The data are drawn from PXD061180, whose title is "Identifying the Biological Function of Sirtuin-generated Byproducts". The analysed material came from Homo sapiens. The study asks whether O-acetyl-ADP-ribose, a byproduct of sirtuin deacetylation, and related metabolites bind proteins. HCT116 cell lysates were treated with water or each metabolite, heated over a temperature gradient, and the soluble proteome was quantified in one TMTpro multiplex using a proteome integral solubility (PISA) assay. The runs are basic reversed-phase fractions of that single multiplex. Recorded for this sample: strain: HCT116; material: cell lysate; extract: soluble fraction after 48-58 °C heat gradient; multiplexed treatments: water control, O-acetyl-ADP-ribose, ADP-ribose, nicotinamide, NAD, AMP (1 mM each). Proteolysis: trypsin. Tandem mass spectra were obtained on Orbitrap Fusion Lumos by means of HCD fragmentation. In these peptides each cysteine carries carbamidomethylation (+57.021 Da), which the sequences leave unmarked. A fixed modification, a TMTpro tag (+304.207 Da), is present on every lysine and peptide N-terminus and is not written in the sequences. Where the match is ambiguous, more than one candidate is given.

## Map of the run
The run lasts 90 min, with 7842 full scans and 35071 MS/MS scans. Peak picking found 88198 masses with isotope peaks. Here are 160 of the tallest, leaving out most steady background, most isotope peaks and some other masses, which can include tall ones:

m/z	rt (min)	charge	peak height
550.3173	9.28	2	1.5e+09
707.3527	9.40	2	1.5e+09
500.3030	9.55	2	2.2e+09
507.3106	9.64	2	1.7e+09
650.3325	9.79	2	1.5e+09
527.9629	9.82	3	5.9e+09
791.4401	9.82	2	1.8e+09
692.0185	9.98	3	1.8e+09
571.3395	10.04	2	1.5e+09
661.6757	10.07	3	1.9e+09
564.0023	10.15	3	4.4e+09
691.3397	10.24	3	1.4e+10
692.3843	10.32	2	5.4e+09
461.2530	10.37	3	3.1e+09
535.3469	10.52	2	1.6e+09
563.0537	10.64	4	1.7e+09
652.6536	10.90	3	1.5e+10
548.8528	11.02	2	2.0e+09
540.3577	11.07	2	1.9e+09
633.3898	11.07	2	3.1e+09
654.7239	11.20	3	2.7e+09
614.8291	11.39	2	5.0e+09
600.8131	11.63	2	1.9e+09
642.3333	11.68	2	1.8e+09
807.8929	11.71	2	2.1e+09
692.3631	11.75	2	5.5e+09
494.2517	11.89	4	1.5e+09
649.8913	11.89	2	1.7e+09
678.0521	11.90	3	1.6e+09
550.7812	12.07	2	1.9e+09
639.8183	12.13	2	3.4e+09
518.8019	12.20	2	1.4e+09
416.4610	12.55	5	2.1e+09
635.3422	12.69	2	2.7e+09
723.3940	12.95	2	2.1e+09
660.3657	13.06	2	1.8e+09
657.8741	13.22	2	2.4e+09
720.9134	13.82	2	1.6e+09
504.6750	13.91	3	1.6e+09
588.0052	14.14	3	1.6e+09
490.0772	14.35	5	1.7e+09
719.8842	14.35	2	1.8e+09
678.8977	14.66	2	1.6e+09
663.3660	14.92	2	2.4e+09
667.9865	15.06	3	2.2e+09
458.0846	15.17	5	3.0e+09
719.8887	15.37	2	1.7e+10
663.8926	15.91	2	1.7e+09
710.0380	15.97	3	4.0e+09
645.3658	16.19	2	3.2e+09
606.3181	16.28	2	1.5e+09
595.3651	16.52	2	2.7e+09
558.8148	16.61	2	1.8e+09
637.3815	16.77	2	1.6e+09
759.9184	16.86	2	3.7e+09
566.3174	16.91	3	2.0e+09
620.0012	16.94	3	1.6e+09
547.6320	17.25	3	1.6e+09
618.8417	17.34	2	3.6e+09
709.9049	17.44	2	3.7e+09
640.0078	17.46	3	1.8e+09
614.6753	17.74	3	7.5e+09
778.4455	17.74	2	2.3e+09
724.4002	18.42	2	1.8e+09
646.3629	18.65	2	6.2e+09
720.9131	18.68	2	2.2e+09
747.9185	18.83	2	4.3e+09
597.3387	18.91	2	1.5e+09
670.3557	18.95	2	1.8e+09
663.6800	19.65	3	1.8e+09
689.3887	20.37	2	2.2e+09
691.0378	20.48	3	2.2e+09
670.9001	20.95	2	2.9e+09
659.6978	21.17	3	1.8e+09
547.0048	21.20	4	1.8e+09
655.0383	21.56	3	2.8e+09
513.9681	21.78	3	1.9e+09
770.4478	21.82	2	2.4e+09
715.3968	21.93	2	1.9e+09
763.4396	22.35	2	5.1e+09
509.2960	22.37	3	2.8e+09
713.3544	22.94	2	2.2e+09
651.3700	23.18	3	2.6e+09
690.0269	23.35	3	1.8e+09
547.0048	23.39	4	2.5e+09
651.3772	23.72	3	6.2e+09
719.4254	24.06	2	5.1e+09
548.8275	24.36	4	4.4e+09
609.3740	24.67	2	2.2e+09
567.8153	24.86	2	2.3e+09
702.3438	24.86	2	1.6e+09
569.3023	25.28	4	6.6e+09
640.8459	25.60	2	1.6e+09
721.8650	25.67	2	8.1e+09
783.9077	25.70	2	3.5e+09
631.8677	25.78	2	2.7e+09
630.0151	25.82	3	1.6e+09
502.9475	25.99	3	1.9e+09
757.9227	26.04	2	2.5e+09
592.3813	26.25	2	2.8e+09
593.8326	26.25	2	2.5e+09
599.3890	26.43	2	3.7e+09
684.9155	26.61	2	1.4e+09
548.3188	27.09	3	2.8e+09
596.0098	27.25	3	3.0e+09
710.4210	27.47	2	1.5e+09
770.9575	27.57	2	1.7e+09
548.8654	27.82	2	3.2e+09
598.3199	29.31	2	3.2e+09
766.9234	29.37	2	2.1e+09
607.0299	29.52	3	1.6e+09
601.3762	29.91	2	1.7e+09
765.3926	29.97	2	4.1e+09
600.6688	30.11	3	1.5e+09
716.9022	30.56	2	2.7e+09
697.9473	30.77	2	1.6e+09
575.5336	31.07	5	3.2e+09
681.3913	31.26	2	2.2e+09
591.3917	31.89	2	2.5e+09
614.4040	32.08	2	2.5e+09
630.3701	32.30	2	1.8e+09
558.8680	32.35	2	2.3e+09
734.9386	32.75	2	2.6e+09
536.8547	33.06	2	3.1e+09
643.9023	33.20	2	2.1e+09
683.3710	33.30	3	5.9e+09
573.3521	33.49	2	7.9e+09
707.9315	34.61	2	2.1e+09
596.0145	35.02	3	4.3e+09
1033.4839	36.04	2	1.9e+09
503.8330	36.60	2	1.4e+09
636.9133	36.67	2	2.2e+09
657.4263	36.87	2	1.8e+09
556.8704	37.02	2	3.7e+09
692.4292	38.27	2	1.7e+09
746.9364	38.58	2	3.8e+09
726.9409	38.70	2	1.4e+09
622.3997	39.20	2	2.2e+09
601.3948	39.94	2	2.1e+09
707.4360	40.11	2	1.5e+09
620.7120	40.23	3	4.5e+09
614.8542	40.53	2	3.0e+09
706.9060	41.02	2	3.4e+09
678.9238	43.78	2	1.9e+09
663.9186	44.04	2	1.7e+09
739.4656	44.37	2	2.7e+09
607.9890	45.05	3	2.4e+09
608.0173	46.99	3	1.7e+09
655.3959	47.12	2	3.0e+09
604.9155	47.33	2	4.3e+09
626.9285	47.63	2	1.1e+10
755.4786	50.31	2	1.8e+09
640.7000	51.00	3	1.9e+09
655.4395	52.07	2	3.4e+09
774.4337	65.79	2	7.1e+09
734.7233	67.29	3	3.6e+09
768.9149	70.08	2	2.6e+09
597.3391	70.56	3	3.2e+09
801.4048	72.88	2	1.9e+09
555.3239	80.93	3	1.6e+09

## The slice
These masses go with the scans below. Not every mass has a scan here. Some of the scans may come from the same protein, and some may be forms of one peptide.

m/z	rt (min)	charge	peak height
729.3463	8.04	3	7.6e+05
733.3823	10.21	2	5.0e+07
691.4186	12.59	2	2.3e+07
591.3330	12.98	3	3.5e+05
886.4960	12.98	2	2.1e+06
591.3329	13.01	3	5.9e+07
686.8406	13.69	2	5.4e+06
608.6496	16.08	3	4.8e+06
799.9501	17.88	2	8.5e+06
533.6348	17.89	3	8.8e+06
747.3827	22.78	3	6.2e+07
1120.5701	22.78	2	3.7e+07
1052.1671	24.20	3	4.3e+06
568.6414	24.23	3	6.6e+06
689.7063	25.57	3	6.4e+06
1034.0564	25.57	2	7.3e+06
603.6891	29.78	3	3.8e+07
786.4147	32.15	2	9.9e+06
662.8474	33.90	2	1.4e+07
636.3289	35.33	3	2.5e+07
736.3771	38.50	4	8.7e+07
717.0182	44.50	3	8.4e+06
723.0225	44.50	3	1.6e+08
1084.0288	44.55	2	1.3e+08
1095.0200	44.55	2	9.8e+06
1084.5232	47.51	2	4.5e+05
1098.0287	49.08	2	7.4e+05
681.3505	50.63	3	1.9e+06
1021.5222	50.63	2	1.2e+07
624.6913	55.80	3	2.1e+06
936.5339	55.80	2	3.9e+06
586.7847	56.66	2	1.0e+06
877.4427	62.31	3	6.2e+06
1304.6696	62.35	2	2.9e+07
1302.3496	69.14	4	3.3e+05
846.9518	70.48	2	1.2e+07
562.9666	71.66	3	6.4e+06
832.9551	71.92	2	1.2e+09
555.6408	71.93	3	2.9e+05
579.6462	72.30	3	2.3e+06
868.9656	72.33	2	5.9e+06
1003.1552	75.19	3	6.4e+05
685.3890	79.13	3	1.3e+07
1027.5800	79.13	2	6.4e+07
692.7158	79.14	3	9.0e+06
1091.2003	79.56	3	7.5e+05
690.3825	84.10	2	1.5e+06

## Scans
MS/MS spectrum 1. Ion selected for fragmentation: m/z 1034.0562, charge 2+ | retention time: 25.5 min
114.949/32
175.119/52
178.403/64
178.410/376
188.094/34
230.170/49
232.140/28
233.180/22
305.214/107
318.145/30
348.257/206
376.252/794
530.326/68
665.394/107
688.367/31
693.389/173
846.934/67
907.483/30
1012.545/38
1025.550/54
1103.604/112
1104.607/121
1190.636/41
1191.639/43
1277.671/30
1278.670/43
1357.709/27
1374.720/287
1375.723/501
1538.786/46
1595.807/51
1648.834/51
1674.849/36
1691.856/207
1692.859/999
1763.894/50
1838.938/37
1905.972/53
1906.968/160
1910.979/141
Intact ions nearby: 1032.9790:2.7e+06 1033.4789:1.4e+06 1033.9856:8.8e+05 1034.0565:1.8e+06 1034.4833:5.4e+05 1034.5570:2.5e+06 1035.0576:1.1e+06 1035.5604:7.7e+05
What each peak is: 175.119: y1 +R | 907.483: y9 | 1103.604: y11 +PV | 1190.636: y12 +S | 1277.671: y13 +S | 1374.720: y14 +P | 1691.856: y17 +PGY | 376.252: b1 +A | 530.326: b3 +PG | 693.389: b4 +Y | 688.367: y7-NH3 | 348.257: a1 | 665.394: a4 | 1025.550: prec-NH3++ | 318.145: int. PGY | 305.214: cleaved tag | 1104.607: y11 13C | 1191.639: y12 13C | 1278.670: y13 13C
Assignment: APGYPSSPVTTASGTTLR, probability 0.90
Protein: Chromodomain-helicase-DNA-binding protein 8 (CHD8, Q9HCK8)

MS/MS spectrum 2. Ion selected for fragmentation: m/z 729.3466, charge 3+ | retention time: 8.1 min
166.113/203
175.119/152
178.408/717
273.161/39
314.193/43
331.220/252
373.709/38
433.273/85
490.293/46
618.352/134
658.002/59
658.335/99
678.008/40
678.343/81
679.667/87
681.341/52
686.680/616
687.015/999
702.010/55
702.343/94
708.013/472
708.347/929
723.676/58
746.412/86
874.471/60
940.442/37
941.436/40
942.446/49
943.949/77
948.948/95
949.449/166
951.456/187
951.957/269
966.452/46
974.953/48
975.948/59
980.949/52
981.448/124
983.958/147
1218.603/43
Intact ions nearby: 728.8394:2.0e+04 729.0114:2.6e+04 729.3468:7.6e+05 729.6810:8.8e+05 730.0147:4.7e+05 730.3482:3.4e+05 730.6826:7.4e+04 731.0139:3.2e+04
What each peak is: 175.119: y1 +R | 331.220: y2 +R | 166.113: y2++ | 273.161: y4++ +VD | 433.273: b2 +GA | 490.293: b3 +G | 618.352: b4 +Q | 746.412: b5 +Q | 874.471: b6 +Q | 1218.603: b9 +SQE | 314.193: y2-NH3 | 708.013: prec-CH4SO+++ | 723.676: prec-NH3+++ | 708.347: prec-CH4SO+++ 13C
Assignment: GAGQQQSQEM[Oxidation]M[Oxidation]EVDRR, probability 0.99
Protein: Protein phosphatase 1 regulatory subunit 7 (PPP1R7, Q15435)

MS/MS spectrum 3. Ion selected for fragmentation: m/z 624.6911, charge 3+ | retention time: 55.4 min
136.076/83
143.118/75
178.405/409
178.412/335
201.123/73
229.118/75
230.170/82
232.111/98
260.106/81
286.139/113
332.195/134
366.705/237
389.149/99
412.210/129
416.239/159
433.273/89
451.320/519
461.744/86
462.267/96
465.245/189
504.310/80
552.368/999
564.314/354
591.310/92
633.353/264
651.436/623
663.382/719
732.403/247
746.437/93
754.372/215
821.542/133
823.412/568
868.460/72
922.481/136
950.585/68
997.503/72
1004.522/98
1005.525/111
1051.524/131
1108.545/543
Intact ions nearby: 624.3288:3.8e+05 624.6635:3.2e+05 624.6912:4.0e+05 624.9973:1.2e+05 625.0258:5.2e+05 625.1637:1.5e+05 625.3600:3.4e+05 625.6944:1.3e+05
What each peak is: 451.320: y1 +K | 552.368: y2 +T | 651.436: y3 +V | 821.542: y5 +GI | 950.585: y6 +E | 465.245: b1 +C | 564.314: b2 +V | 663.382: b3 +V | 823.412: b4 +C | 922.481: b5 +V | 1051.524: b6 +E | 1108.545: b7 +G | 201.123: int. VT | 229.118: int. VE | 232.111: int. VC-CO | 260.106: int. VC | 286.139: int. VEG | 389.149: int. CVE
Assignment: CVVCVEGIVTK, probability 0.99
Protein: DNA replication licensing factor MCM3 (MCM3, P25205)

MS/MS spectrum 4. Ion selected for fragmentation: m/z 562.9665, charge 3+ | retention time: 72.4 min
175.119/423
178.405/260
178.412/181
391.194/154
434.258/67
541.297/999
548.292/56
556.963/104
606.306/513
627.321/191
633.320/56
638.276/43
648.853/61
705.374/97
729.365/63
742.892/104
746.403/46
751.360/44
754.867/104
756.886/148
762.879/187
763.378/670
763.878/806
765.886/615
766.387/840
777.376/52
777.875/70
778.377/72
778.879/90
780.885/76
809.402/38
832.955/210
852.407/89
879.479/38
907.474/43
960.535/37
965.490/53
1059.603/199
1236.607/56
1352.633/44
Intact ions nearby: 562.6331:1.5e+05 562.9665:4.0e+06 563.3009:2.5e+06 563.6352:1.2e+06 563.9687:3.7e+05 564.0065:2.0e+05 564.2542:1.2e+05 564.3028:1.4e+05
What each peak is: no ion series assigned
Assignment: none found

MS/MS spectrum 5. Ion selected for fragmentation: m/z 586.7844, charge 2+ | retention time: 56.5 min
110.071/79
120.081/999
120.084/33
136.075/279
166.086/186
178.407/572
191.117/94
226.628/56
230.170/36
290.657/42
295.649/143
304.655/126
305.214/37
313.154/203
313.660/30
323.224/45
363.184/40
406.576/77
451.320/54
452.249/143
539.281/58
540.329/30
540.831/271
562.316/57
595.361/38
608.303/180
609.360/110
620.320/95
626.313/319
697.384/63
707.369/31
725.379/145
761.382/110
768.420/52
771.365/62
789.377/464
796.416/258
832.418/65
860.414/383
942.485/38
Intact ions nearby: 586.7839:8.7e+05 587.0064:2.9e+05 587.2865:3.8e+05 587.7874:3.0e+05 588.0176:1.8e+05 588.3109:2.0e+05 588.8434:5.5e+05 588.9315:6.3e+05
What each peak is: no ion series assigned
Assignment: no reliable match

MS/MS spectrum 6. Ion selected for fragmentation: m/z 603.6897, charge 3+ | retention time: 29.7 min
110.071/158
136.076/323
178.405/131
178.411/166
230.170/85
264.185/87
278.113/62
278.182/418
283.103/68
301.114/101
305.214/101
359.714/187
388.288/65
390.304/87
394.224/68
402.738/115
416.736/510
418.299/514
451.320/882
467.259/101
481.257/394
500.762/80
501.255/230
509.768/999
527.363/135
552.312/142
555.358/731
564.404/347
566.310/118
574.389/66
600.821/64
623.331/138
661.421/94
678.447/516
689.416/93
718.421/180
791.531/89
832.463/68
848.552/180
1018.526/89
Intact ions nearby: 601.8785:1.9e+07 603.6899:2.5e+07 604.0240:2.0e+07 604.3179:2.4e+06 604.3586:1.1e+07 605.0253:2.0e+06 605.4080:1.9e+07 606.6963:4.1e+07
What each peak is: 451.320: y1 +K | 564.404: y2 +I | 678.447: y3 +N | 791.531: y4 +L | 848.552: y5 +G | 418.299: b1 +L | 555.358: b2 +H | 278.182: b2++ | 718.421: b3 +Y | 359.714: b3++ | 832.463: b4 +N | 416.736: b4++ | 481.257: b5++ +E | 1018.526: b6 +G | 509.768: b6++ | 566.310: b7++ +L | 623.331: b8++ +N | 661.421: y3-NH3 | 500.762: b6-H2O++ | 501.255: b6-NH3++ | 390.304: a1 | 527.363: a2 | 278.113: int. YN | 283.103: int. NEG-H2O | 301.114: int. NEG | 110.071: immonium H | 136.076: immonium Y | 305.214: cleaved tag
Assignment: LHYNEGLNIK, probability 0.99
Protein: Protein phosphatase inhibitor 2 (PPP1R2, P41236) (or a close relative)

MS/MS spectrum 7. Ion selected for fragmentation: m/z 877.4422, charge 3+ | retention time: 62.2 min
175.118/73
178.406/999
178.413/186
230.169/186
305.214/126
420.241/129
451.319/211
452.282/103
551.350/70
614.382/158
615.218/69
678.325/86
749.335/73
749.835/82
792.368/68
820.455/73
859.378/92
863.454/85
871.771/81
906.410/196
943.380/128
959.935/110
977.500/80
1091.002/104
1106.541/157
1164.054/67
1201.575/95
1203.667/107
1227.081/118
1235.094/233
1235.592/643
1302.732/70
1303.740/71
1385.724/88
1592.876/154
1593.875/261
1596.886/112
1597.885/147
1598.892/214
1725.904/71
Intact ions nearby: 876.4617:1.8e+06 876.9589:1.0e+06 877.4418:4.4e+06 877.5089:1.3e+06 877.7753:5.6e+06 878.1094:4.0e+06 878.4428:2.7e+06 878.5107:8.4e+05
What each peak is: 451.319: y1 +K | 614.382: y2 +Y | 1385.724: y9 | 420.241: b1 +D | 678.325: b3 +EE | 792.368: b4 +N | 906.410: b5 +N | 871.771: prec-NH3+++ | 305.214: cleaved tag
Assignment: DEENNPLETEYGLSVYK with a sodium ion in place of a proton (+21.982 Da) (unlocalised), probability 0.40
Protein: DNA replication licensing factor MCM3 (MCM3, P25205), if the peptide is right

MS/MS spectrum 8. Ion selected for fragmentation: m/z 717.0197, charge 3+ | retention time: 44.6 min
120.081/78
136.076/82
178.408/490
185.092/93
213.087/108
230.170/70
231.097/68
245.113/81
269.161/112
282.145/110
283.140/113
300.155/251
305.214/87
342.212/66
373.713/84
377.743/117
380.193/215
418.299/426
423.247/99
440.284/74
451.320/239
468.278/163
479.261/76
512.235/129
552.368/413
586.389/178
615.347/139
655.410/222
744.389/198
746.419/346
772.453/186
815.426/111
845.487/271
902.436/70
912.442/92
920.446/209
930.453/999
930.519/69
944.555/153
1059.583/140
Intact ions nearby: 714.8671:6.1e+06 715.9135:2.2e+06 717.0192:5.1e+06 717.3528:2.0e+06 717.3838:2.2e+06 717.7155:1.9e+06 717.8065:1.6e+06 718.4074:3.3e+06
What each peak is: 300.155: y3 +PT[Dehydrated]T | 512.235: y5 +PD | 468.278: b1 +Y | 615.347: b2 +F | 744.389: b3 +E | 815.426: b4 +A | 930.453: b5 +D | 185.092: y2-H2O | 282.145: y3-H2O | 912.442: b5-H2O | 440.284: a1 | 283.140: int. PGQ | 380.193: int. PPGQ | 479.261: int. PPGQV | 120.081: immonium F | 136.076: immonium Y | 305.214: cleaved tag
Assignment: YFEADPPGQVAASPDPT[Dehydrated]T, probability 0.20; else YFEADPPGQVAASPDPTT[Dehydrated], probability 0.20
Localization is not certain.
Protein: 5-hydroxymethyl-dUMP N-hydrolase (DNPH1, O43598), if the peptide is right

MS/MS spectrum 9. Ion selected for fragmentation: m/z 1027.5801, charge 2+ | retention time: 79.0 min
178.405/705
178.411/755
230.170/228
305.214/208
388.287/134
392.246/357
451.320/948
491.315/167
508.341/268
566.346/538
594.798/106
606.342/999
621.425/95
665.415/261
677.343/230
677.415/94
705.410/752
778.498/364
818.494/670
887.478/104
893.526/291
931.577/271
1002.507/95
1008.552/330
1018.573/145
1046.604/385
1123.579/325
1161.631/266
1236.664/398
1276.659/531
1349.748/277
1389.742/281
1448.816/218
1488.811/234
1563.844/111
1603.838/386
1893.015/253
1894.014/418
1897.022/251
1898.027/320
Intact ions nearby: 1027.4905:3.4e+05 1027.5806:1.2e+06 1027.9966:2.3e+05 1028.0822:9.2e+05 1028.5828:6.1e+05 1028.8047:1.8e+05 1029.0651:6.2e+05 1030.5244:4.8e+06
What each peak is: 451.320: y1 +K | 566.346: y2 +D | 665.415: y3 +V | 778.498: y4 +L | 893.526: y5 +D | 1008.552: y6 +D | 1123.579: y7 +D | 1236.664: y8 +L | 1349.748: y9 +I | 1448.816: y10 +V | 1563.844: y11 +D | 392.246: b1 +S | 491.315: b2 +V | 606.342: b3 +D | 705.410: b4 +V | 818.494: b5 +I | 931.577: b6 +L | 1046.604: b7 +D | 1161.631: b8 +D | 1276.659: b9 +D | 1389.742: b10 +L | 1488.811: b11 +V | 1603.838: b12 +D | 677.415: a4 | 1018.573: prec-H2O++ | 305.214: cleaved tag
Assignment: SVDVILDDDLVDK, probability 0.99
Protein: DNA replication licensing factor MCM3 (MCM3, P25205)

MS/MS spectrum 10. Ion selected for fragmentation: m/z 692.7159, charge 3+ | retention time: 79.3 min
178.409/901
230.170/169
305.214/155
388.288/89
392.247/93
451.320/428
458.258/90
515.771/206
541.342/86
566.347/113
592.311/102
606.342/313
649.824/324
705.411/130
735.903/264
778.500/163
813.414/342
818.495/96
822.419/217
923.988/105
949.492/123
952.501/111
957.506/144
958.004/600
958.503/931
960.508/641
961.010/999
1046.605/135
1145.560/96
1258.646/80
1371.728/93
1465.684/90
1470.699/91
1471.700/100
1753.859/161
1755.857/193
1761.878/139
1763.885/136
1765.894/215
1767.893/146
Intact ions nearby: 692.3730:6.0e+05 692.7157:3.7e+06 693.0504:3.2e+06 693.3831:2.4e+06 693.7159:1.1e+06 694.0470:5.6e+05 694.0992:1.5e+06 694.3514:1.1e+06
Compared with scan 9, this peptide measures about 21.98 Da heavier. Recurring here: scan 9's b1, b3, b4, b5, b7, y1, y2 and y4. Shifted by that mass: scan 9's y7 to 1145.560, y8 to 1258.646, y9 to 1371.728.
What each peak is: 451.320: y1 +K | 566.347: y2 +D | 778.500: y4 +LV | 515.771: y6++ +D[Cation:Na]D | 1145.560: y7 +D | 1258.646: y8 +L | 1371.728: y9 +I | 735.903: y10++ +V | 392.247: b1 +S | 606.342: b3 +VD | 705.411: b4 +V | 818.495: b5 +I | 1046.605: b7 +LD | 305.214: cleaved tag
Assignment: SVDVILDDDLVDK with a sodium ion in place of a proton (+21.982 Da) (unlocalised), probability 0.90
Protein: DNA replication licensing factor MCM3 (MCM3, P25205)

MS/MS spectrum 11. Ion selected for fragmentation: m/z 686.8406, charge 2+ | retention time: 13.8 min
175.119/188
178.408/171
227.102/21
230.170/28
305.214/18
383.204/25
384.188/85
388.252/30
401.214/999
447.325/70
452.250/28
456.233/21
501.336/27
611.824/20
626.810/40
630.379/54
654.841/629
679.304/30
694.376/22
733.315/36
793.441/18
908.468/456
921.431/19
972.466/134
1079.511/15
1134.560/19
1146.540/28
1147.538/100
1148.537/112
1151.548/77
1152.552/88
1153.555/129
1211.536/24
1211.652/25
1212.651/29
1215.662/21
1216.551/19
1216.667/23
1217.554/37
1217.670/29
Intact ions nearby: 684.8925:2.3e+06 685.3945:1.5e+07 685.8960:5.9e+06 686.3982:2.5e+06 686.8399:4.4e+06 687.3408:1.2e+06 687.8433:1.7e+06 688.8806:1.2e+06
What each peak is: 175.119: y1 +R | 401.214: y3 +PE | 679.304: y5 +YD | 921.431: y7 +IE | 452.250: b1 +M[Oxidation] | 694.376: b3 +IE | 972.466: b5 +YD | 383.204: y3-H2O | 384.188: y3-NH3 | 501.336: b2-CH4SO | 630.379: b3-CH4SO | 793.441: b4-CH4SO | 908.468: b5-CH4SO | 1134.560: b7-CH4SO | 654.841: prec-CH4SO++ | 305.214: cleaved tag
Assignment: M[Oxidation]IEYDPER, probability 0.99
Protein: H/ACA ribonucleoprotein complex subunit DKC1 (DKC1, O60832)

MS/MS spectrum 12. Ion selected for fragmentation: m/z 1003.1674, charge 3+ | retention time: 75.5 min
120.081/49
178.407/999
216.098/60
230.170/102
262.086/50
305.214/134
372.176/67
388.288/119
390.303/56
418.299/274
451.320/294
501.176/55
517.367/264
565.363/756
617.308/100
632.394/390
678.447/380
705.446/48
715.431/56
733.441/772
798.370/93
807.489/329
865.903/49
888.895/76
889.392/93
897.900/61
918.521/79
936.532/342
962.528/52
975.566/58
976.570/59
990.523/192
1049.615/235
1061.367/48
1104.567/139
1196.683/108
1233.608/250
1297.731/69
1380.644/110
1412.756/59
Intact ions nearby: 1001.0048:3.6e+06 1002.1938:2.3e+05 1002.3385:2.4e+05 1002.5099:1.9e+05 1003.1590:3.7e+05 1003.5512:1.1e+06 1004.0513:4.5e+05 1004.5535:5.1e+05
What each peak is: 451.320: y1 +K | 565.363: y2 +N | 678.447: y3 +I | 807.489: y4 +E | 936.532: y5 +E | 1049.615: y6 +L | 1196.683: y7 +F | 1297.731: y8 +T | 1412.756: y9 +D | 418.299: b1 +I | 517.367: b2 +V | 632.394: b3 +D | 733.441: b4 +T | 990.523: b6 +PC | 1104.567: b7 +N | 1233.608: b8 +E | 1380.644: b9 +M[Oxidation] | 918.521: y5-H2O | 715.431: b4-H2O | 390.303: a1 | 705.446: a4 | 962.528: a6 | 216.098: int. NT | 262.086: int. M[Oxidation]N | 372.176: int. LEE | 501.176: int. PCNE | 120.081: immonium F | 305.214: cleaved tag
Assignment: IVDTPCNEM[Oxidation]NTDTFLEEINK, probability 0.99
Protein: Probable aminopeptidase NPEPL1 (NPEPL1, Q8NDH3)

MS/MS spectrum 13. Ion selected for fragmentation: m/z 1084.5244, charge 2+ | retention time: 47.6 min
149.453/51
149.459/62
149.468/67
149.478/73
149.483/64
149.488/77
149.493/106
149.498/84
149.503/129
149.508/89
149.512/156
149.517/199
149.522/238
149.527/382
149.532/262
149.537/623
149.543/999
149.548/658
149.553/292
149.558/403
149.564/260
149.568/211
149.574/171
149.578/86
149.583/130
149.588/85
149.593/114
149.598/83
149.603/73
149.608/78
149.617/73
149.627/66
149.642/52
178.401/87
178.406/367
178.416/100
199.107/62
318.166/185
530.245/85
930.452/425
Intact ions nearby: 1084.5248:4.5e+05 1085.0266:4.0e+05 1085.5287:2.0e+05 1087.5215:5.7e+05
What each peak is: 318.166: y3 +PTT | 530.245: y5 +PD | 930.452: b5
Assignment: YFEADPPGQ[Deamidated]VAASPDPTT, probability 0.20; else YFEADPPGQVAASPDPTT at M+1, probability 0.05
Either deamidation, or the instrument picked a heavier isotope.
Protein: 5-hydroxymethyl-dUMP N-hydrolase (DNPH1, O43598), if the peptide is right

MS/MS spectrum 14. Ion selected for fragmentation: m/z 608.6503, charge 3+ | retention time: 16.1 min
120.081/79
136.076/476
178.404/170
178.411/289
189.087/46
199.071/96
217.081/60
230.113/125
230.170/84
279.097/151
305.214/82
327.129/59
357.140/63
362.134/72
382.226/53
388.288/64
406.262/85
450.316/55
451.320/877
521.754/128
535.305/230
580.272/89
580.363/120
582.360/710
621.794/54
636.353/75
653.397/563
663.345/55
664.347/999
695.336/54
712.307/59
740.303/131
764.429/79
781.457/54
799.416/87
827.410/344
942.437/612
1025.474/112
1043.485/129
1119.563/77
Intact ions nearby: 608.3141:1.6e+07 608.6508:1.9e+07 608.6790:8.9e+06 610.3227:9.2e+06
What each peak is: 451.320: y1 +K | 582.360: y2 +M | 653.397: y3 +A | 781.457: y4 +Q | 406.262: b1 +T | 535.305: b2 +E | 664.347: b3 +E | 827.410: b4 +Y | 942.437: b5 +D | 1043.485: b6 +T | 764.429: y4-NH3 | 1025.474: b6-H2O | 636.353: a3 | 799.416: a4 | 189.087: int. DT-CO | 199.071: int. DT-H2O | 217.081: int. DT | 230.113: int. TQ | 279.097: int. YD | 136.076: immonium Y | 305.214: cleaved tag
Assignment: TEEYDTQAMK, probability 0.99
Protein: Lipid scramblase CLPTM1L (CLPTM1L, Q96KA5)

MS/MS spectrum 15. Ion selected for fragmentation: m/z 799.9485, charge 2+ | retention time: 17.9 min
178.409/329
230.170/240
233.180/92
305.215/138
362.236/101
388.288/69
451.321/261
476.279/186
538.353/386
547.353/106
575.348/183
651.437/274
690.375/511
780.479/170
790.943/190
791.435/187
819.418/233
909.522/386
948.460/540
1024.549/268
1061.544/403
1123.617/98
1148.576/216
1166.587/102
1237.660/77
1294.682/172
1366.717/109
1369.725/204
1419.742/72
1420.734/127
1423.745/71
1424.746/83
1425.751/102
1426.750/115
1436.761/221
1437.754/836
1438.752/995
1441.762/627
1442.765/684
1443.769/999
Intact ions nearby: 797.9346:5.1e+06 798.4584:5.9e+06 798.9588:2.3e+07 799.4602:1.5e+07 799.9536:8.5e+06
What each peak is: 451.321: y1 +K | 538.353: y2 +S | 651.437: y3 +L | 780.479: y4 +E | 909.522: y5 +E | 1024.549: y6 +D | 1123.617: y7 +V | 1237.660: y8 +N | 362.236: b1 +G | 476.279: b2 +N | 575.348: b3 +V | 690.375: b4 +D | 819.418: b5 +E | 948.460: b6 +E | 1061.544: b7 +L | 1148.576: b8 +S | 547.353: a3 | 790.943: prec-H2O++ | 791.435: prec-NH3++ | 305.215: cleaved tag
Assignment: GNVDEELSK, probability 0.99
Protein: Protein phosphatase inhibitor 2 (PPP1R2, P41236)

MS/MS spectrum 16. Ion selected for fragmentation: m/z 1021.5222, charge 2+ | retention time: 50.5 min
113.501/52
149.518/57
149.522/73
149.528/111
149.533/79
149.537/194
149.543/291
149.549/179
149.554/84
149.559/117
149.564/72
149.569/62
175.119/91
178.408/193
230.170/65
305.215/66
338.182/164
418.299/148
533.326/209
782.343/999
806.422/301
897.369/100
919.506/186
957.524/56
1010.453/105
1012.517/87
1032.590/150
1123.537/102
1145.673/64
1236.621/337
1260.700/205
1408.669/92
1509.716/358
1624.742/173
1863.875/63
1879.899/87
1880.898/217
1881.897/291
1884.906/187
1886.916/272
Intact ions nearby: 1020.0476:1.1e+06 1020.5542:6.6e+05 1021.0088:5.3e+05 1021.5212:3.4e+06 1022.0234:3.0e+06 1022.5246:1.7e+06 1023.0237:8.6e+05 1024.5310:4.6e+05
What each peak is: 175.119: y1 +R | 338.182: y2 +Y | 782.343: y7 | 897.369: y8 +D | 1010.453: y9 +I | 1123.537: y10 +I | 1236.621: y11 +I | 1408.669: y13 +GD | 1509.716: y14 +T | 1624.742: y15 +D | 418.299: b1 +L | 533.326: b2 +D | 806.422: b5 +TGD | 919.506: b6 +I | 1032.590: b7 +I | 1145.673: b8 +I | 1260.700: b9 +D | 1012.517: prec-H2O++ | 305.215: cleaved tag
Assignment: LDTGDIIIDGGNSEYR, probability 0.99
Protein: 6-phosphogluconate dehydrogenase, decarboxylating (PGD, P52209)

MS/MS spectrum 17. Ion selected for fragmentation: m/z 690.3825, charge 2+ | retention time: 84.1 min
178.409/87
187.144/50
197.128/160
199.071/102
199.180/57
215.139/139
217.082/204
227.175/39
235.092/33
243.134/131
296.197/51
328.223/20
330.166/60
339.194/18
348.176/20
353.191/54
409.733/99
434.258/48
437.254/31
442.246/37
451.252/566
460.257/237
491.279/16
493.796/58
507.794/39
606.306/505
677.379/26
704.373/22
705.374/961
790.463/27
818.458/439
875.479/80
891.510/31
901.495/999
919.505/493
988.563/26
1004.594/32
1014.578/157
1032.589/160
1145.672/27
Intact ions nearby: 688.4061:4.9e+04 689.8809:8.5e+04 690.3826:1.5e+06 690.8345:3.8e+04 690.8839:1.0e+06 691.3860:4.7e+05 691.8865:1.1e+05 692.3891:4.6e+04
What each peak is: 235.092: y2 +ES | 348.176: y3 +L | 434.258: b1 +E | 491.279: b2 +G | 606.306: b3 +D | 705.374: b4 +V | 818.458: b5 +L | 919.505: b6 +T | 1032.589: b7 +L | 1145.672: b8 +L | 217.082: y2-H2O | 330.166: y3-H2O | 901.495: b6-H2O | 1014.578: b7-H2O | 677.379: a4 | 790.463: a5 | 891.510: a6 | 1004.594: a7 | 187.144: int. LT-CO | 197.128: int. LT-H2O | 199.180: int. LL-CO | 215.139: int. LT | 227.175: int. LL | 243.134: int. LE | 328.223: int. LTL
Assignment: EGDVLTLLES, probability 0.99
Protein: Small ribosomal subunit protein eS28 (RPS28, P62857)

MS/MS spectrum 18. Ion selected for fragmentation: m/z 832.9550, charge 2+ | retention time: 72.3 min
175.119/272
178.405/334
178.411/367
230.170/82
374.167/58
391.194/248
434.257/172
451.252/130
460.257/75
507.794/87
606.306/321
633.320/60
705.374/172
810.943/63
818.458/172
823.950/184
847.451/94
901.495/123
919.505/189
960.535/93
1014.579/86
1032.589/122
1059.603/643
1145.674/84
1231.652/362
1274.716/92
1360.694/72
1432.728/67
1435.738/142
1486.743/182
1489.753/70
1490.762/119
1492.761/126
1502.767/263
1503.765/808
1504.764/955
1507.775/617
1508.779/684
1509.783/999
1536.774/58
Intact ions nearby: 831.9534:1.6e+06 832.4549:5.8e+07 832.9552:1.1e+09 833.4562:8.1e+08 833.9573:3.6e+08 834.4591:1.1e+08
Relative to scan 17, the neutral mass is about 285.14 Da heavier. Recurring here: that scan's b1, b3, b4, b5, b6, b7 and b8. Shifted by that mass: that scan's y3 to 633.320 (y5 here).
What each peak is: 175.119: y1 +R | 391.194: y3 +SE | 633.320: y5 +LE | 847.451: y7 +TL | 960.535: y8 +L | 1059.603: y9 +V | 1231.652: y11 +GD | 434.257: b1 +E | 606.306: b3 +GD | 705.374: b4 +V | 818.458: b5 +L | 919.505: b6 +T | 1032.589: b7 +L | 1145.674: b8 +L | 1274.716: b9 +E | 374.167: y3-NH3 | 901.495: b6-H2O | 1014.579: b7-H2O | 823.950: prec-H2O++
Assignment: EGDVLTLLESER, probability 0.99
Protein: Small ribosomal subunit protein eS28 (RPS28, P62857)

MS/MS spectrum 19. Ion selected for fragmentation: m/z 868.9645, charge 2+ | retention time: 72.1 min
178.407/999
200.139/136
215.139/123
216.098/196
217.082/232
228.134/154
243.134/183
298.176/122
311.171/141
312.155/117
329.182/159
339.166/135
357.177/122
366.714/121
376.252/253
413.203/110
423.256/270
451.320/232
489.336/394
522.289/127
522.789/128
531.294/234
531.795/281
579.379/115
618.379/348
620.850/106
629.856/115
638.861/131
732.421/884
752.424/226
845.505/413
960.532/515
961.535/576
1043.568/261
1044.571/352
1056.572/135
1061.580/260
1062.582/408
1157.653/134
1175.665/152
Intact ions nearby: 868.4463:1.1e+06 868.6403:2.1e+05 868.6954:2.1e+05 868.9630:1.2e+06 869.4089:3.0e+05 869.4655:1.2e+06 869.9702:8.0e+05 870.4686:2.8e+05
What each peak is: 376.252: b1 +A | 489.336: b2 +I | 618.379: b3 +E | 732.421: b4 +N | 845.505: b5 +I | 960.532: b6 +D | 1061.580: b7 +T | 217.082: y2-H2O | 1043.568: b7-H2O | 200.139: int. NI-CO | 215.139: int. TL | 216.098: int. TN | 228.134: int. NI | 243.134: int. IE | 311.171: int. LTN-H2O | 329.182: int. LTN | 339.166: int. IEN-H2O | 357.177: int. IEN | 961.535: b6 13C
Assignment: AIENIDTLTNLES, probability 0.99
Protein: Protein phosphatase 1 regulatory subunit 7 (PPP1R7, Q15435)

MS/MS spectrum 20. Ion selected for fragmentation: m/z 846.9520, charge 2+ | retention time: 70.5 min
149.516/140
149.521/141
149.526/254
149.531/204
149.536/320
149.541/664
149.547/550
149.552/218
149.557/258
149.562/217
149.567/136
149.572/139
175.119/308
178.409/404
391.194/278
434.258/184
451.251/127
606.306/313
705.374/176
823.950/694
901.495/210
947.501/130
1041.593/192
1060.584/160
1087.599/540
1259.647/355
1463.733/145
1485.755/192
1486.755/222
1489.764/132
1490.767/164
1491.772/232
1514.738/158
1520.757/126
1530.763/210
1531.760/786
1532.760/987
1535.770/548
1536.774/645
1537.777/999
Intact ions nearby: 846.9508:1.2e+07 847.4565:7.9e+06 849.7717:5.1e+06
Against scan 18, the neutral mass is about 27.99 Da heavier. Recurring here: scan 18's b1, b3, b4, y1 and y3. Shifted by that mass: scan 18's b6 to 947.501, b7 to 1060.584, y9 to 1087.599, y11 to 1259.647.
What each peak is: 175.119: y1 +R | 391.194: y3 +SE | 1087.599: y9 | 1259.647: y11 +GD | 434.258: b1 +E | 606.306: b3 +GD | 705.374: b4 +V | 947.501: b6 +LT[Formyl] | 1060.584: b7 +L
Assignment: EGDVLT[Formyl]LLESER, probability 0.85
Protein: Small ribosomal subunit protein eS28 (RPS28, P62857)

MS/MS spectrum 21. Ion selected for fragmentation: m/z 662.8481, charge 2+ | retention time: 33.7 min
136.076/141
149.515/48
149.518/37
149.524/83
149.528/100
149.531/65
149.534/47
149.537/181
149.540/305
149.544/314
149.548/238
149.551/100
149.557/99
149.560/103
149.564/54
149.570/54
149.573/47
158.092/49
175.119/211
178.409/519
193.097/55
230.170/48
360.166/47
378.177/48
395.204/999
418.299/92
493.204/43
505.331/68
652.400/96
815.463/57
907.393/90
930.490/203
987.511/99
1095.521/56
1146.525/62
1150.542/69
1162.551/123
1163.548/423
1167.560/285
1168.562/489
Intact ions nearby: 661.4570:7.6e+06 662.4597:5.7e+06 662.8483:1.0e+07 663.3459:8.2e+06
What each peak is: 175.119: y1 +R | 395.204: y3 +GY | 907.393: y7 | 418.299: b1 +L | 505.331: b2 +S | 652.400: b3 +F | 815.463: b4 +Y | 930.490: b5 +D | 987.511: b6 +G | 158.092: y1-NH3 | 378.177: y3-NH3 | 493.204: y4-NH3 | 136.076: immonium Y
Assignment: LSFYDGYR, probability 0.99
Protein: 6-phosphogluconate dehydrogenase, decarboxylating (PGD, P52209)

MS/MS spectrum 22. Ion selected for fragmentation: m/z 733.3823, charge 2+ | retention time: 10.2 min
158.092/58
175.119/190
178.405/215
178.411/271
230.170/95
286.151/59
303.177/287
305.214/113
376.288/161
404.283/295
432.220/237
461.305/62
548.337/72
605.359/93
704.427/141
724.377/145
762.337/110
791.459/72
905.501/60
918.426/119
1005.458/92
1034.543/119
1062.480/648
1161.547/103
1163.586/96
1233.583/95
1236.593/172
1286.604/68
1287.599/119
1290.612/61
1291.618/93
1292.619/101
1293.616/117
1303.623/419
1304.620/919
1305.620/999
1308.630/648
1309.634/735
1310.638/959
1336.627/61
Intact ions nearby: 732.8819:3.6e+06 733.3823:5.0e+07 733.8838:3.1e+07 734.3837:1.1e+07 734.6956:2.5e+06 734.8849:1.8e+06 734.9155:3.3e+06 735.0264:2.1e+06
What each peak is: 175.119: y1 +R | 303.177: y3 +GA | 432.220: y4 +E | 762.337: y8 | 918.426: y10 +GV | 1005.458: y11 +S | 1062.480: y12 +G | 404.283: b1 +V | 461.305: b2 +G | 548.337: b3 +S | 605.359: b4 +G | 704.427: b5 +V | 791.459: b6 +S | 905.501: b8 +GG | 1034.543: b9 +E | 1163.586: b10 +E | 158.092: y1-NH3 | 286.151: y3-NH3 | 376.288: a1 | 724.377: prec-H2O++ | 305.214: cleaved tag
Assignment: VGSGVSGGEEGAR, probability 0.99
Protein: 6-phosphogluconate dehydrogenase, decarboxylating (PGD, P52209)

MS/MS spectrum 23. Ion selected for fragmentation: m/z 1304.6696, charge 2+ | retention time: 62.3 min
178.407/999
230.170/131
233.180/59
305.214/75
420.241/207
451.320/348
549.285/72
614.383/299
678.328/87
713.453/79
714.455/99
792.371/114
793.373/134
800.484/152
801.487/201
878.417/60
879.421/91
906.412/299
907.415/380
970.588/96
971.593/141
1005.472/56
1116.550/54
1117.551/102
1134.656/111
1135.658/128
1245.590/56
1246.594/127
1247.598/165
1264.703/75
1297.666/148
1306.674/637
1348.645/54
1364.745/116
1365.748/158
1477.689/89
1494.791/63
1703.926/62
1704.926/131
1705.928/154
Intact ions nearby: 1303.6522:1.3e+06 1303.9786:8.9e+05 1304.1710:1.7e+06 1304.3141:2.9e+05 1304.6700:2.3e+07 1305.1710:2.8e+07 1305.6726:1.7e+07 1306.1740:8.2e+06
What each peak is: 451.320: y1 +K | 614.383: y2 +Y | 713.453: y3 +V | 800.484: y4 +S | 970.588: y6 +GL | 420.241: b1 +D | 549.285: b2 +E | 678.328: b3 +E | 792.371: b4 +N | 906.412: b5 +N | 1116.550: b7 +PL | 1245.590: b8 +E | 878.417: a5 | 305.214: cleaved tag
Assignment: DEENNPLETEYGLSVYK, probability 0.99
Protein: DNA replication licensing factor MCM3 (MCM3, P25205)

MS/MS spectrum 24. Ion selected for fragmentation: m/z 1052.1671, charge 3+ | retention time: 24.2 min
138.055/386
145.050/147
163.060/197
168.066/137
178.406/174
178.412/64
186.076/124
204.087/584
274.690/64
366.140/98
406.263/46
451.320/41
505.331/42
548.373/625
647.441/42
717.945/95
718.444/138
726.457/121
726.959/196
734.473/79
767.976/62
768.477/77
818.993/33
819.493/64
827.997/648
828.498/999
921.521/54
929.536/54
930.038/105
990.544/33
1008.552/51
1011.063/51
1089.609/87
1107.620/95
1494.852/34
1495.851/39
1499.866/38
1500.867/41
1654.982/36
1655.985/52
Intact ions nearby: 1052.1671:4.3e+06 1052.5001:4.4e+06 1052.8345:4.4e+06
What each peak is: 451.320: y1 +K | 548.373: y2 +P | 274.690: y2++ | 647.441: y3 +V | 734.473: y4 +S | 406.263: b1 +T | 505.331: b2 +V | 718.444: b4 +NV | 138.055: HexNAc fragment | 168.066: HexNAc-2H2O | 186.076: HexNAc-H2O | 204.087: HexNAc | 366.140: HexHexNAc | 726.457: Y0++ | 827.997: Y1++ | 929.536: Y2++ | 1654.982: Y1 | 726.959: Y0++ 13C | 828.498: Y1++ 13C | 930.038: Y2++ 13C | 1655.985: Y1 13C
Assignment: TVN[Glycan:HexNAc2Hex8]VSVPK, probability 0.90
Protein: Lipid scramblase CLPTM1L (CLPTM1L, Q96KA5)

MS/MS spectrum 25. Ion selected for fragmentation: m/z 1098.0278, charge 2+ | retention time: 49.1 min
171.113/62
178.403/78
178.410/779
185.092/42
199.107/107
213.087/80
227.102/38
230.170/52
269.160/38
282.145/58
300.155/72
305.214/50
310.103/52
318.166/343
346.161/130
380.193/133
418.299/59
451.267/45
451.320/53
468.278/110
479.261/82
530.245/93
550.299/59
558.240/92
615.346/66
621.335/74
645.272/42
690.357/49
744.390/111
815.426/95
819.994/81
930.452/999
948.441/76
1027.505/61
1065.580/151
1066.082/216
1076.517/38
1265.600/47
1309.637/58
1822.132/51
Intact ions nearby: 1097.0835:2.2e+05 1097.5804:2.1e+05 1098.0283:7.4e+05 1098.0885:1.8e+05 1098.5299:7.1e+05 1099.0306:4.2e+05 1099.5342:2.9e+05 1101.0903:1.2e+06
What each peak is: 318.166: y3 +PTT | 530.245: y5 +PD | 645.272: y6 +S[Formyl] | 1265.600: y13 | 468.278: b1 +Y | 615.346: b2 +F | 744.390: b3 +E | 815.426: b4 +A | 930.452: b5 +D | 1027.505: b6 +P | 1309.637: b9 +PGQ | 300.155: y3-H2O | 171.113: int. VA | 185.092: int. DP-CO | 199.107: int. PT | 213.087: int. DP | 380.193: int. PPGQ | 479.261: int. PPGQV | 550.299: int. PPGQVA | 305.214: cleaved tag
Assignment: YFEADPPGQVAAS[Formyl]PDPTT, probability 0.85
Protein: 5-hydroxymethyl-dUMP N-hydrolase (DNPH1, O43598)

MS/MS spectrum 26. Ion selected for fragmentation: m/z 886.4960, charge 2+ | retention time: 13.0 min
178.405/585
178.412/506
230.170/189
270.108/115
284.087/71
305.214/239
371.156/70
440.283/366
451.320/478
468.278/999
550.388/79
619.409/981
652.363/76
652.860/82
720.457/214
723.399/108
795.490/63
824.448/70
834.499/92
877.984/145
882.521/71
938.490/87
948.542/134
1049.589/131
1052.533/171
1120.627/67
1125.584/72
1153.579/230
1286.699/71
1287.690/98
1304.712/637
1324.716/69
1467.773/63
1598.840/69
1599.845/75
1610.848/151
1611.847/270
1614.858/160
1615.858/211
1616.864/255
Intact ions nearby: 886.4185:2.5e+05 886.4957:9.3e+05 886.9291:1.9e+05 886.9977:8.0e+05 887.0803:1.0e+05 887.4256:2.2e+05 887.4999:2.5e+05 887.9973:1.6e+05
What each peak is: 451.320: y1 +K | 619.409: y3 +PA | 720.457: y4 +T | 834.499: y5 +N | 948.542: y6 +N | 1049.589: y7 +T | 1120.627: y8 +A | 1304.712: y10 +PS | 652.860: y10++ | 468.278: b1 +Y | 652.363: b3 +PS | 723.399: b4 +A | 824.448: b5 +T | 938.490: b6 +N | 1052.533: b7 +N | 1153.579: b8 +T | 1286.699: y10-H2O | 1287.690: y10-NH3 | 440.283: a1 | 1125.584: a8 | 877.984: prec-NH3++ | 305.214: cleaved tag
Assignment: YPSATNNTPAK, probability 0.99
Protein: Gem-associated protein 5 (GEMIN5, Q8TEQ6)

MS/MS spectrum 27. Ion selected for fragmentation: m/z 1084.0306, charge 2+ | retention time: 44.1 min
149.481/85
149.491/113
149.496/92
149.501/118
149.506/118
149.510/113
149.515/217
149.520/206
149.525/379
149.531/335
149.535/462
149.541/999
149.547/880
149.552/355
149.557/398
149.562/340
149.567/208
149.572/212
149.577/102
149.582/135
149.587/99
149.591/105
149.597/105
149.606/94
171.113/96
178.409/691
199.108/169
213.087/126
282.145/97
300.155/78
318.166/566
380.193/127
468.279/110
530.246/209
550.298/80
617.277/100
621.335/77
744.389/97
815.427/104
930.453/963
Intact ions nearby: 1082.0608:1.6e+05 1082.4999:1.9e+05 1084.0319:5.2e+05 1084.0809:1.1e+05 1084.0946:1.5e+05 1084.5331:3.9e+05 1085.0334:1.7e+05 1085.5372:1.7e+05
Against scan 25, this peptide measures about 27.99 Da lighter. Recurring here: that scan's b1, b3, b4, b5, y3 and y5. Moved by the same mass: that scan's y6 to 617.277.
What each peak is: 318.166: y3 +PTT | 530.246: y5 +PD | 617.277: y6 +S | 468.279: b1 +Y | 744.389: b3 +FE | 815.427: b4 +A | 930.453: b5 +D | 300.155: y3-H2O | 380.193: int. PPGQ | 550.298: int. PPGQVA
Assignment: YFEADPPGQVAASPDPTT, probability 0.90
Protein: 5-hydroxymethyl-dUMP N-hydrolase (DNPH1, O43598)

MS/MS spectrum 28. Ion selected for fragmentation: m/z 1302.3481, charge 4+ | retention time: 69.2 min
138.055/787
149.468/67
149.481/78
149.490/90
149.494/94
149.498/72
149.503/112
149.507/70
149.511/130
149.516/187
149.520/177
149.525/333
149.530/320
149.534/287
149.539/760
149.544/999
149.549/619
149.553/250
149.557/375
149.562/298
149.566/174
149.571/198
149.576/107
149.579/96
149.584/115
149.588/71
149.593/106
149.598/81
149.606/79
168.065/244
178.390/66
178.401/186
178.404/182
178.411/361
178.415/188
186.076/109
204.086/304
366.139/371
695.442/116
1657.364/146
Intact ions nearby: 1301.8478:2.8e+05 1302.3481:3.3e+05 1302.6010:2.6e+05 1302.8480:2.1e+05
What each peak is: no ion series assigned
Assignment: not identified

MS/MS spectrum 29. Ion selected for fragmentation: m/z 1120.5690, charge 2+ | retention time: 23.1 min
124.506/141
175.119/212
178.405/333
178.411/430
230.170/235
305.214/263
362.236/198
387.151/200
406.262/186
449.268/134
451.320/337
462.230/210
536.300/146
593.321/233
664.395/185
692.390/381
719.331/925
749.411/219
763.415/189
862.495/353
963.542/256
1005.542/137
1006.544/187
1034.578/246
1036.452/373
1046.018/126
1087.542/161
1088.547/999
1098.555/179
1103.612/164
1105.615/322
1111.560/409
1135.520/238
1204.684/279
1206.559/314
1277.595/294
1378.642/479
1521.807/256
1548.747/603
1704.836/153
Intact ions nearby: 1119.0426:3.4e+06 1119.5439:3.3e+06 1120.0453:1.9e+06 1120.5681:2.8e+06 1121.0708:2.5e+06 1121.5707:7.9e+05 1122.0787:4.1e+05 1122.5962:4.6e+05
What each peak is: 175.119: y1 +R | 462.230: y4 +TGE | 719.331: y6 +QE | 1036.452: y9 +TTD | 1135.520: y10 +V | 1206.559: y11 +A | 1277.595: y12 +A | 1378.642: y13 +T | 1548.747: y15 +GL | 1704.836: y17 +GV | 362.236: b1 +G | 449.268: b2 +S | 536.300: b3 +S | 593.321: b4 +G | 692.390: b5 +V | 749.411: b6 +G | 862.495: b7 +L | 963.542: b8 +T | 1034.578: b9 +A | 1105.615: b10 +A | 1204.684: b11 +V | 1521.807: b14 +TTD | 664.395: a5 | 1111.560: prec-H2O++ | 305.214: cleaved tag
Assignment: GSSGVGLTAAVTTDQETGER, probability 0.99
Protein: DNA replication licensing factor MCM3 (MCM3, P25205)

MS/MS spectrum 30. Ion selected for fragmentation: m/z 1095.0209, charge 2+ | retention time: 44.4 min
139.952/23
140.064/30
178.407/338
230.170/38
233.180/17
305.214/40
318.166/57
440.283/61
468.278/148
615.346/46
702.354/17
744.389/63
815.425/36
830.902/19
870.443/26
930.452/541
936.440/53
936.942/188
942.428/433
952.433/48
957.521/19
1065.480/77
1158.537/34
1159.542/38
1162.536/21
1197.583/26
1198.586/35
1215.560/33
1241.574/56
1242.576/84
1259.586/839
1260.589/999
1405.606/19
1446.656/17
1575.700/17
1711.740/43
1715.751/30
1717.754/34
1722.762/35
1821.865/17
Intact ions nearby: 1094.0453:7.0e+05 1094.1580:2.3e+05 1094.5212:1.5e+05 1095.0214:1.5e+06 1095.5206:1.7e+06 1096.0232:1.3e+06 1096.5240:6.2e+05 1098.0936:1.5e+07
What each peak is: 318.166: y3 +PTT | 1065.480: y11 | 1162.536: y12 +P | 1259.586: y13 +P | 468.278: b1 +Y | 615.346: b2 +F | 744.389: b3 +E | 815.425: b4 +A | 930.452: b5 +D | 1241.574: y13-H2O | 440.283: a1 | 305.214: cleaved tag | 1242.576: y13-H2O 13C | 1260.589: y13 13C
Assignment: YFEADPPGQVAASPDPTT + a sodium ion in place of a proton (+21.982 Da) (site open), probability 0.40
Protein: 5-hydroxymethyl-dUMP N-hydrolase (DNPH1, O43598), if the peptide is right

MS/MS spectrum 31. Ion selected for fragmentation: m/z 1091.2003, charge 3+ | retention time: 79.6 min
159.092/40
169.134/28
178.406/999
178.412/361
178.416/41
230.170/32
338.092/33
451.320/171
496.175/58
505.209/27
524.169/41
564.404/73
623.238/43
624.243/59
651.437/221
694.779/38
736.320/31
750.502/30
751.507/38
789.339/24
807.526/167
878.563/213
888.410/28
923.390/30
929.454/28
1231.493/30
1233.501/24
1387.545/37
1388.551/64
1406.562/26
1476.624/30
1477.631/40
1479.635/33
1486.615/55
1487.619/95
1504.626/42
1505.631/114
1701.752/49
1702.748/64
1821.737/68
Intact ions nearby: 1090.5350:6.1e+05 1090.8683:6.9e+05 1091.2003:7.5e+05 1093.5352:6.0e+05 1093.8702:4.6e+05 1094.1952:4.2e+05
What each peak is: no ion series assigned
Assignment: unassigned

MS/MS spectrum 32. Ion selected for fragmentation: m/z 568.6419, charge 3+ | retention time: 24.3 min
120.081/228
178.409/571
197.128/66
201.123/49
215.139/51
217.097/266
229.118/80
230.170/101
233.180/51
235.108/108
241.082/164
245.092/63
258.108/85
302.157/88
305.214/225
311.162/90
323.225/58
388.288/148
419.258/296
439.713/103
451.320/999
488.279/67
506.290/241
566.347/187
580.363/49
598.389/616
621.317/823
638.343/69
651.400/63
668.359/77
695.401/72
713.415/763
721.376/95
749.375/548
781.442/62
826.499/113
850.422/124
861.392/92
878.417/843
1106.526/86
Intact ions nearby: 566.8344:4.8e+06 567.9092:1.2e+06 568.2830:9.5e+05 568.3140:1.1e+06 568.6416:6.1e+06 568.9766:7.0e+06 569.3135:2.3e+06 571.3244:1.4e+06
What each peak is: 451.320: y1 +K | 598.389: y2 +F | 713.415: y3 +D | 826.499: y4 +I | 419.258: b1 +N | 506.290: b2 +S | 621.317: b3 +D | 749.375: b4 +Q | 878.417: b5 +E | 1106.526: b7 +ID | 695.401: y3-H2O | 488.279: b2-H2O | 861.392: b5-NH3 | 721.376: a4 | 850.422: a5 | 201.123: int. ID-CO | 229.118: int. ID | 258.108: int. QE | 120.081: immonium F | 305.214: cleaved tag
Assignment: NSDQEIDFK, probability 0.99
Protein: Protein S100-A5 (S100A5, P33763)

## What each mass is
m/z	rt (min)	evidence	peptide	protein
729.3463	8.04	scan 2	GAGQQQSQEM[Oxidation]M[Oxidation]EVDRR	PPP1R7
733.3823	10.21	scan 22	VGSGVSGGEEGAR	PGD
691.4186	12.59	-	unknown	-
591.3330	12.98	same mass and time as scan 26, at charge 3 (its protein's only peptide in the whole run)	YPSATNNTPAK	GEMIN5 (rests on one peptide)
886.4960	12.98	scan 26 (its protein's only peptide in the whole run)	YPSATNNTPAK	GEMIN5 (rests on one peptide)
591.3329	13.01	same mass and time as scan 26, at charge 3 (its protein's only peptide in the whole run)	YPSATNNTPAK	GEMIN5 (rests on one peptide)
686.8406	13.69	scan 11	M[Oxidation]IEYDPER	DKC1
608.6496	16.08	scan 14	TEEYDTQAMK	CLPTM1L
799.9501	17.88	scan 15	GNVDEELSK	PPP1R2
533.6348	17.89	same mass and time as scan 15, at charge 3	GNVDEELSK	PPP1R2
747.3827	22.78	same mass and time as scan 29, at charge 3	GSSGVGLTAAVTTDQETGER	MCM3
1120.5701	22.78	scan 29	GSSGVGLTAAVTTDQETGER	MCM3
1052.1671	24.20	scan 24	TVN[Glycan:HexNAc2Hex8]VSVPK	CLPTM1L
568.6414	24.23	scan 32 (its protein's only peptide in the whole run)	NSDQEIDFK	S100A5 (rests on one peptide)
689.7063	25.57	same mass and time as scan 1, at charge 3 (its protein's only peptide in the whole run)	APGYPSSPVTTASGTTLR	CHD8 (rests on one peptide)
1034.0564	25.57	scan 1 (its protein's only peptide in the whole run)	APGYPSSPVTTASGTTLR	CHD8 (rests on one peptide)
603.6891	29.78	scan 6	LHYNEGLNIK	PPP1R2 (or a close relative)
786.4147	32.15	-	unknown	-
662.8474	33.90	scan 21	LSFYDGYR	PGD
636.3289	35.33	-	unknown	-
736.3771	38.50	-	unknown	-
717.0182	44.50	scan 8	YFEADPPGQVAASPDPT[Dehydrated]T (only a guess)	DNPH1, if the peptide is right
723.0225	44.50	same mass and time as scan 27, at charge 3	YFEADPPGQVAASPDPTT	DNPH1
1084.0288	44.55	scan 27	YFEADPPGQVAASPDPTT	DNPH1
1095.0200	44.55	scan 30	YFEADPPGQVAASPDPTT and a sodium ion in place of a proton (+21.982 Da), position not fixed by the fragments (only a guess)	DNPH1, if the peptide is right
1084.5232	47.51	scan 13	YFEADPPGQ[Deamidated]VAASPDPTT (only a guess)	DNPH1, if the peptide is right
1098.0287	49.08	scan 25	YFEADPPGQVAAS[Formyl]PDPTT	DNPH1
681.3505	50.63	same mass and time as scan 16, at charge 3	LDTGDIIIDGGNSEYR	PGD
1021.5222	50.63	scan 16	LDTGDIIIDGGNSEYR	PGD
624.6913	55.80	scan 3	CVVCVEGIVTK	MCM3
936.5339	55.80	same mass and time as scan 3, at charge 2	CVVCVEGIVTK	MCM3
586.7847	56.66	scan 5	unknown	-
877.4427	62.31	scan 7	DEENNPLETEYGLSVYK and a sodium ion in place of a proton (+21.982 Da), position not fixed by the fragments (only a guess)	MCM3, if the peptide is right
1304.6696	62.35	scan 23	DEENNPLETEYGLSVYK	MCM3
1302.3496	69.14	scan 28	unknown	-
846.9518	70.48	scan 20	EGDVLT[Formyl]LLESER	RPS28
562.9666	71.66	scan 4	unknown	-
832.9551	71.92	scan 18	EGDVLTLLESER	RPS28
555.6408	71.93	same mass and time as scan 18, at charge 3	EGDVLTLLESER	RPS28
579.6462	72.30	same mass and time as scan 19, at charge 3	AIENIDTLTNLES	PPP1R7
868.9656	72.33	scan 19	AIENIDTLTNLES	PPP1R7
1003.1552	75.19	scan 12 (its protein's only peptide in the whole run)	IVDTPCNEM[Oxidation]NTDTFLEEINK	NPEPL1 (rests on one peptide)
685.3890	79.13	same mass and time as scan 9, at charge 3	SVDVILDDDLVDK	MCM3
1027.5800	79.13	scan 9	SVDVILDDDLVDK	MCM3
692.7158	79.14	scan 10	SVDVILDDDLVDK and a sodium ion in place of a proton (+21.982 Da), position not fixed by the fragments	MCM3
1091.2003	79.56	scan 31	unknown	-
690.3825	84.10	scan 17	EGDVLTLLES	RPS28

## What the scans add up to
- Scans 2 and 19: 2 peptides of Protein phosphatase 1 regulatory subunit 7 (PPP1R7, Q15435). These scans cover residues 6-21 and 200-212 of its 360 residues.
- Scans 3, 9, 10, 23 and 29: 4 peptides of DNA replication licensing factor MCM3 (MCM3, P25205). These scans cover residues 123-133, 178-194, 216-228 and 372-391 of its 808 residues. Scan 7 may belong here too.
- Scans 6 and 15: 2 peptides of Protein phosphatase inhibitor 2 (PPP1R2, P41236). These scans cover residues 34-42 and 146-155 of its 205 residues. 1 of the peptides could also come from a close relative.
- Scans 14 and 24: 2 peptides of Lipid scramblase CLPTM1L (CLPTM1L, Q96KA5). These scans cover residues 89-96 and 393-402 of its 538 residues.
- Scans 16, 21 and 22: 3 peptides of 6-phosphogluconate dehydrogenase, decarboxylating (PGD, P52209). These scans cover residues 92-107, 124-136 and 427-434 of its 483 residues.
- Scans 17, 18 and 20: 2 peptides of Small ribosomal subunit protein eS28 (RPS28, P62857). These scans cover residues 52-63 of its 69 residues.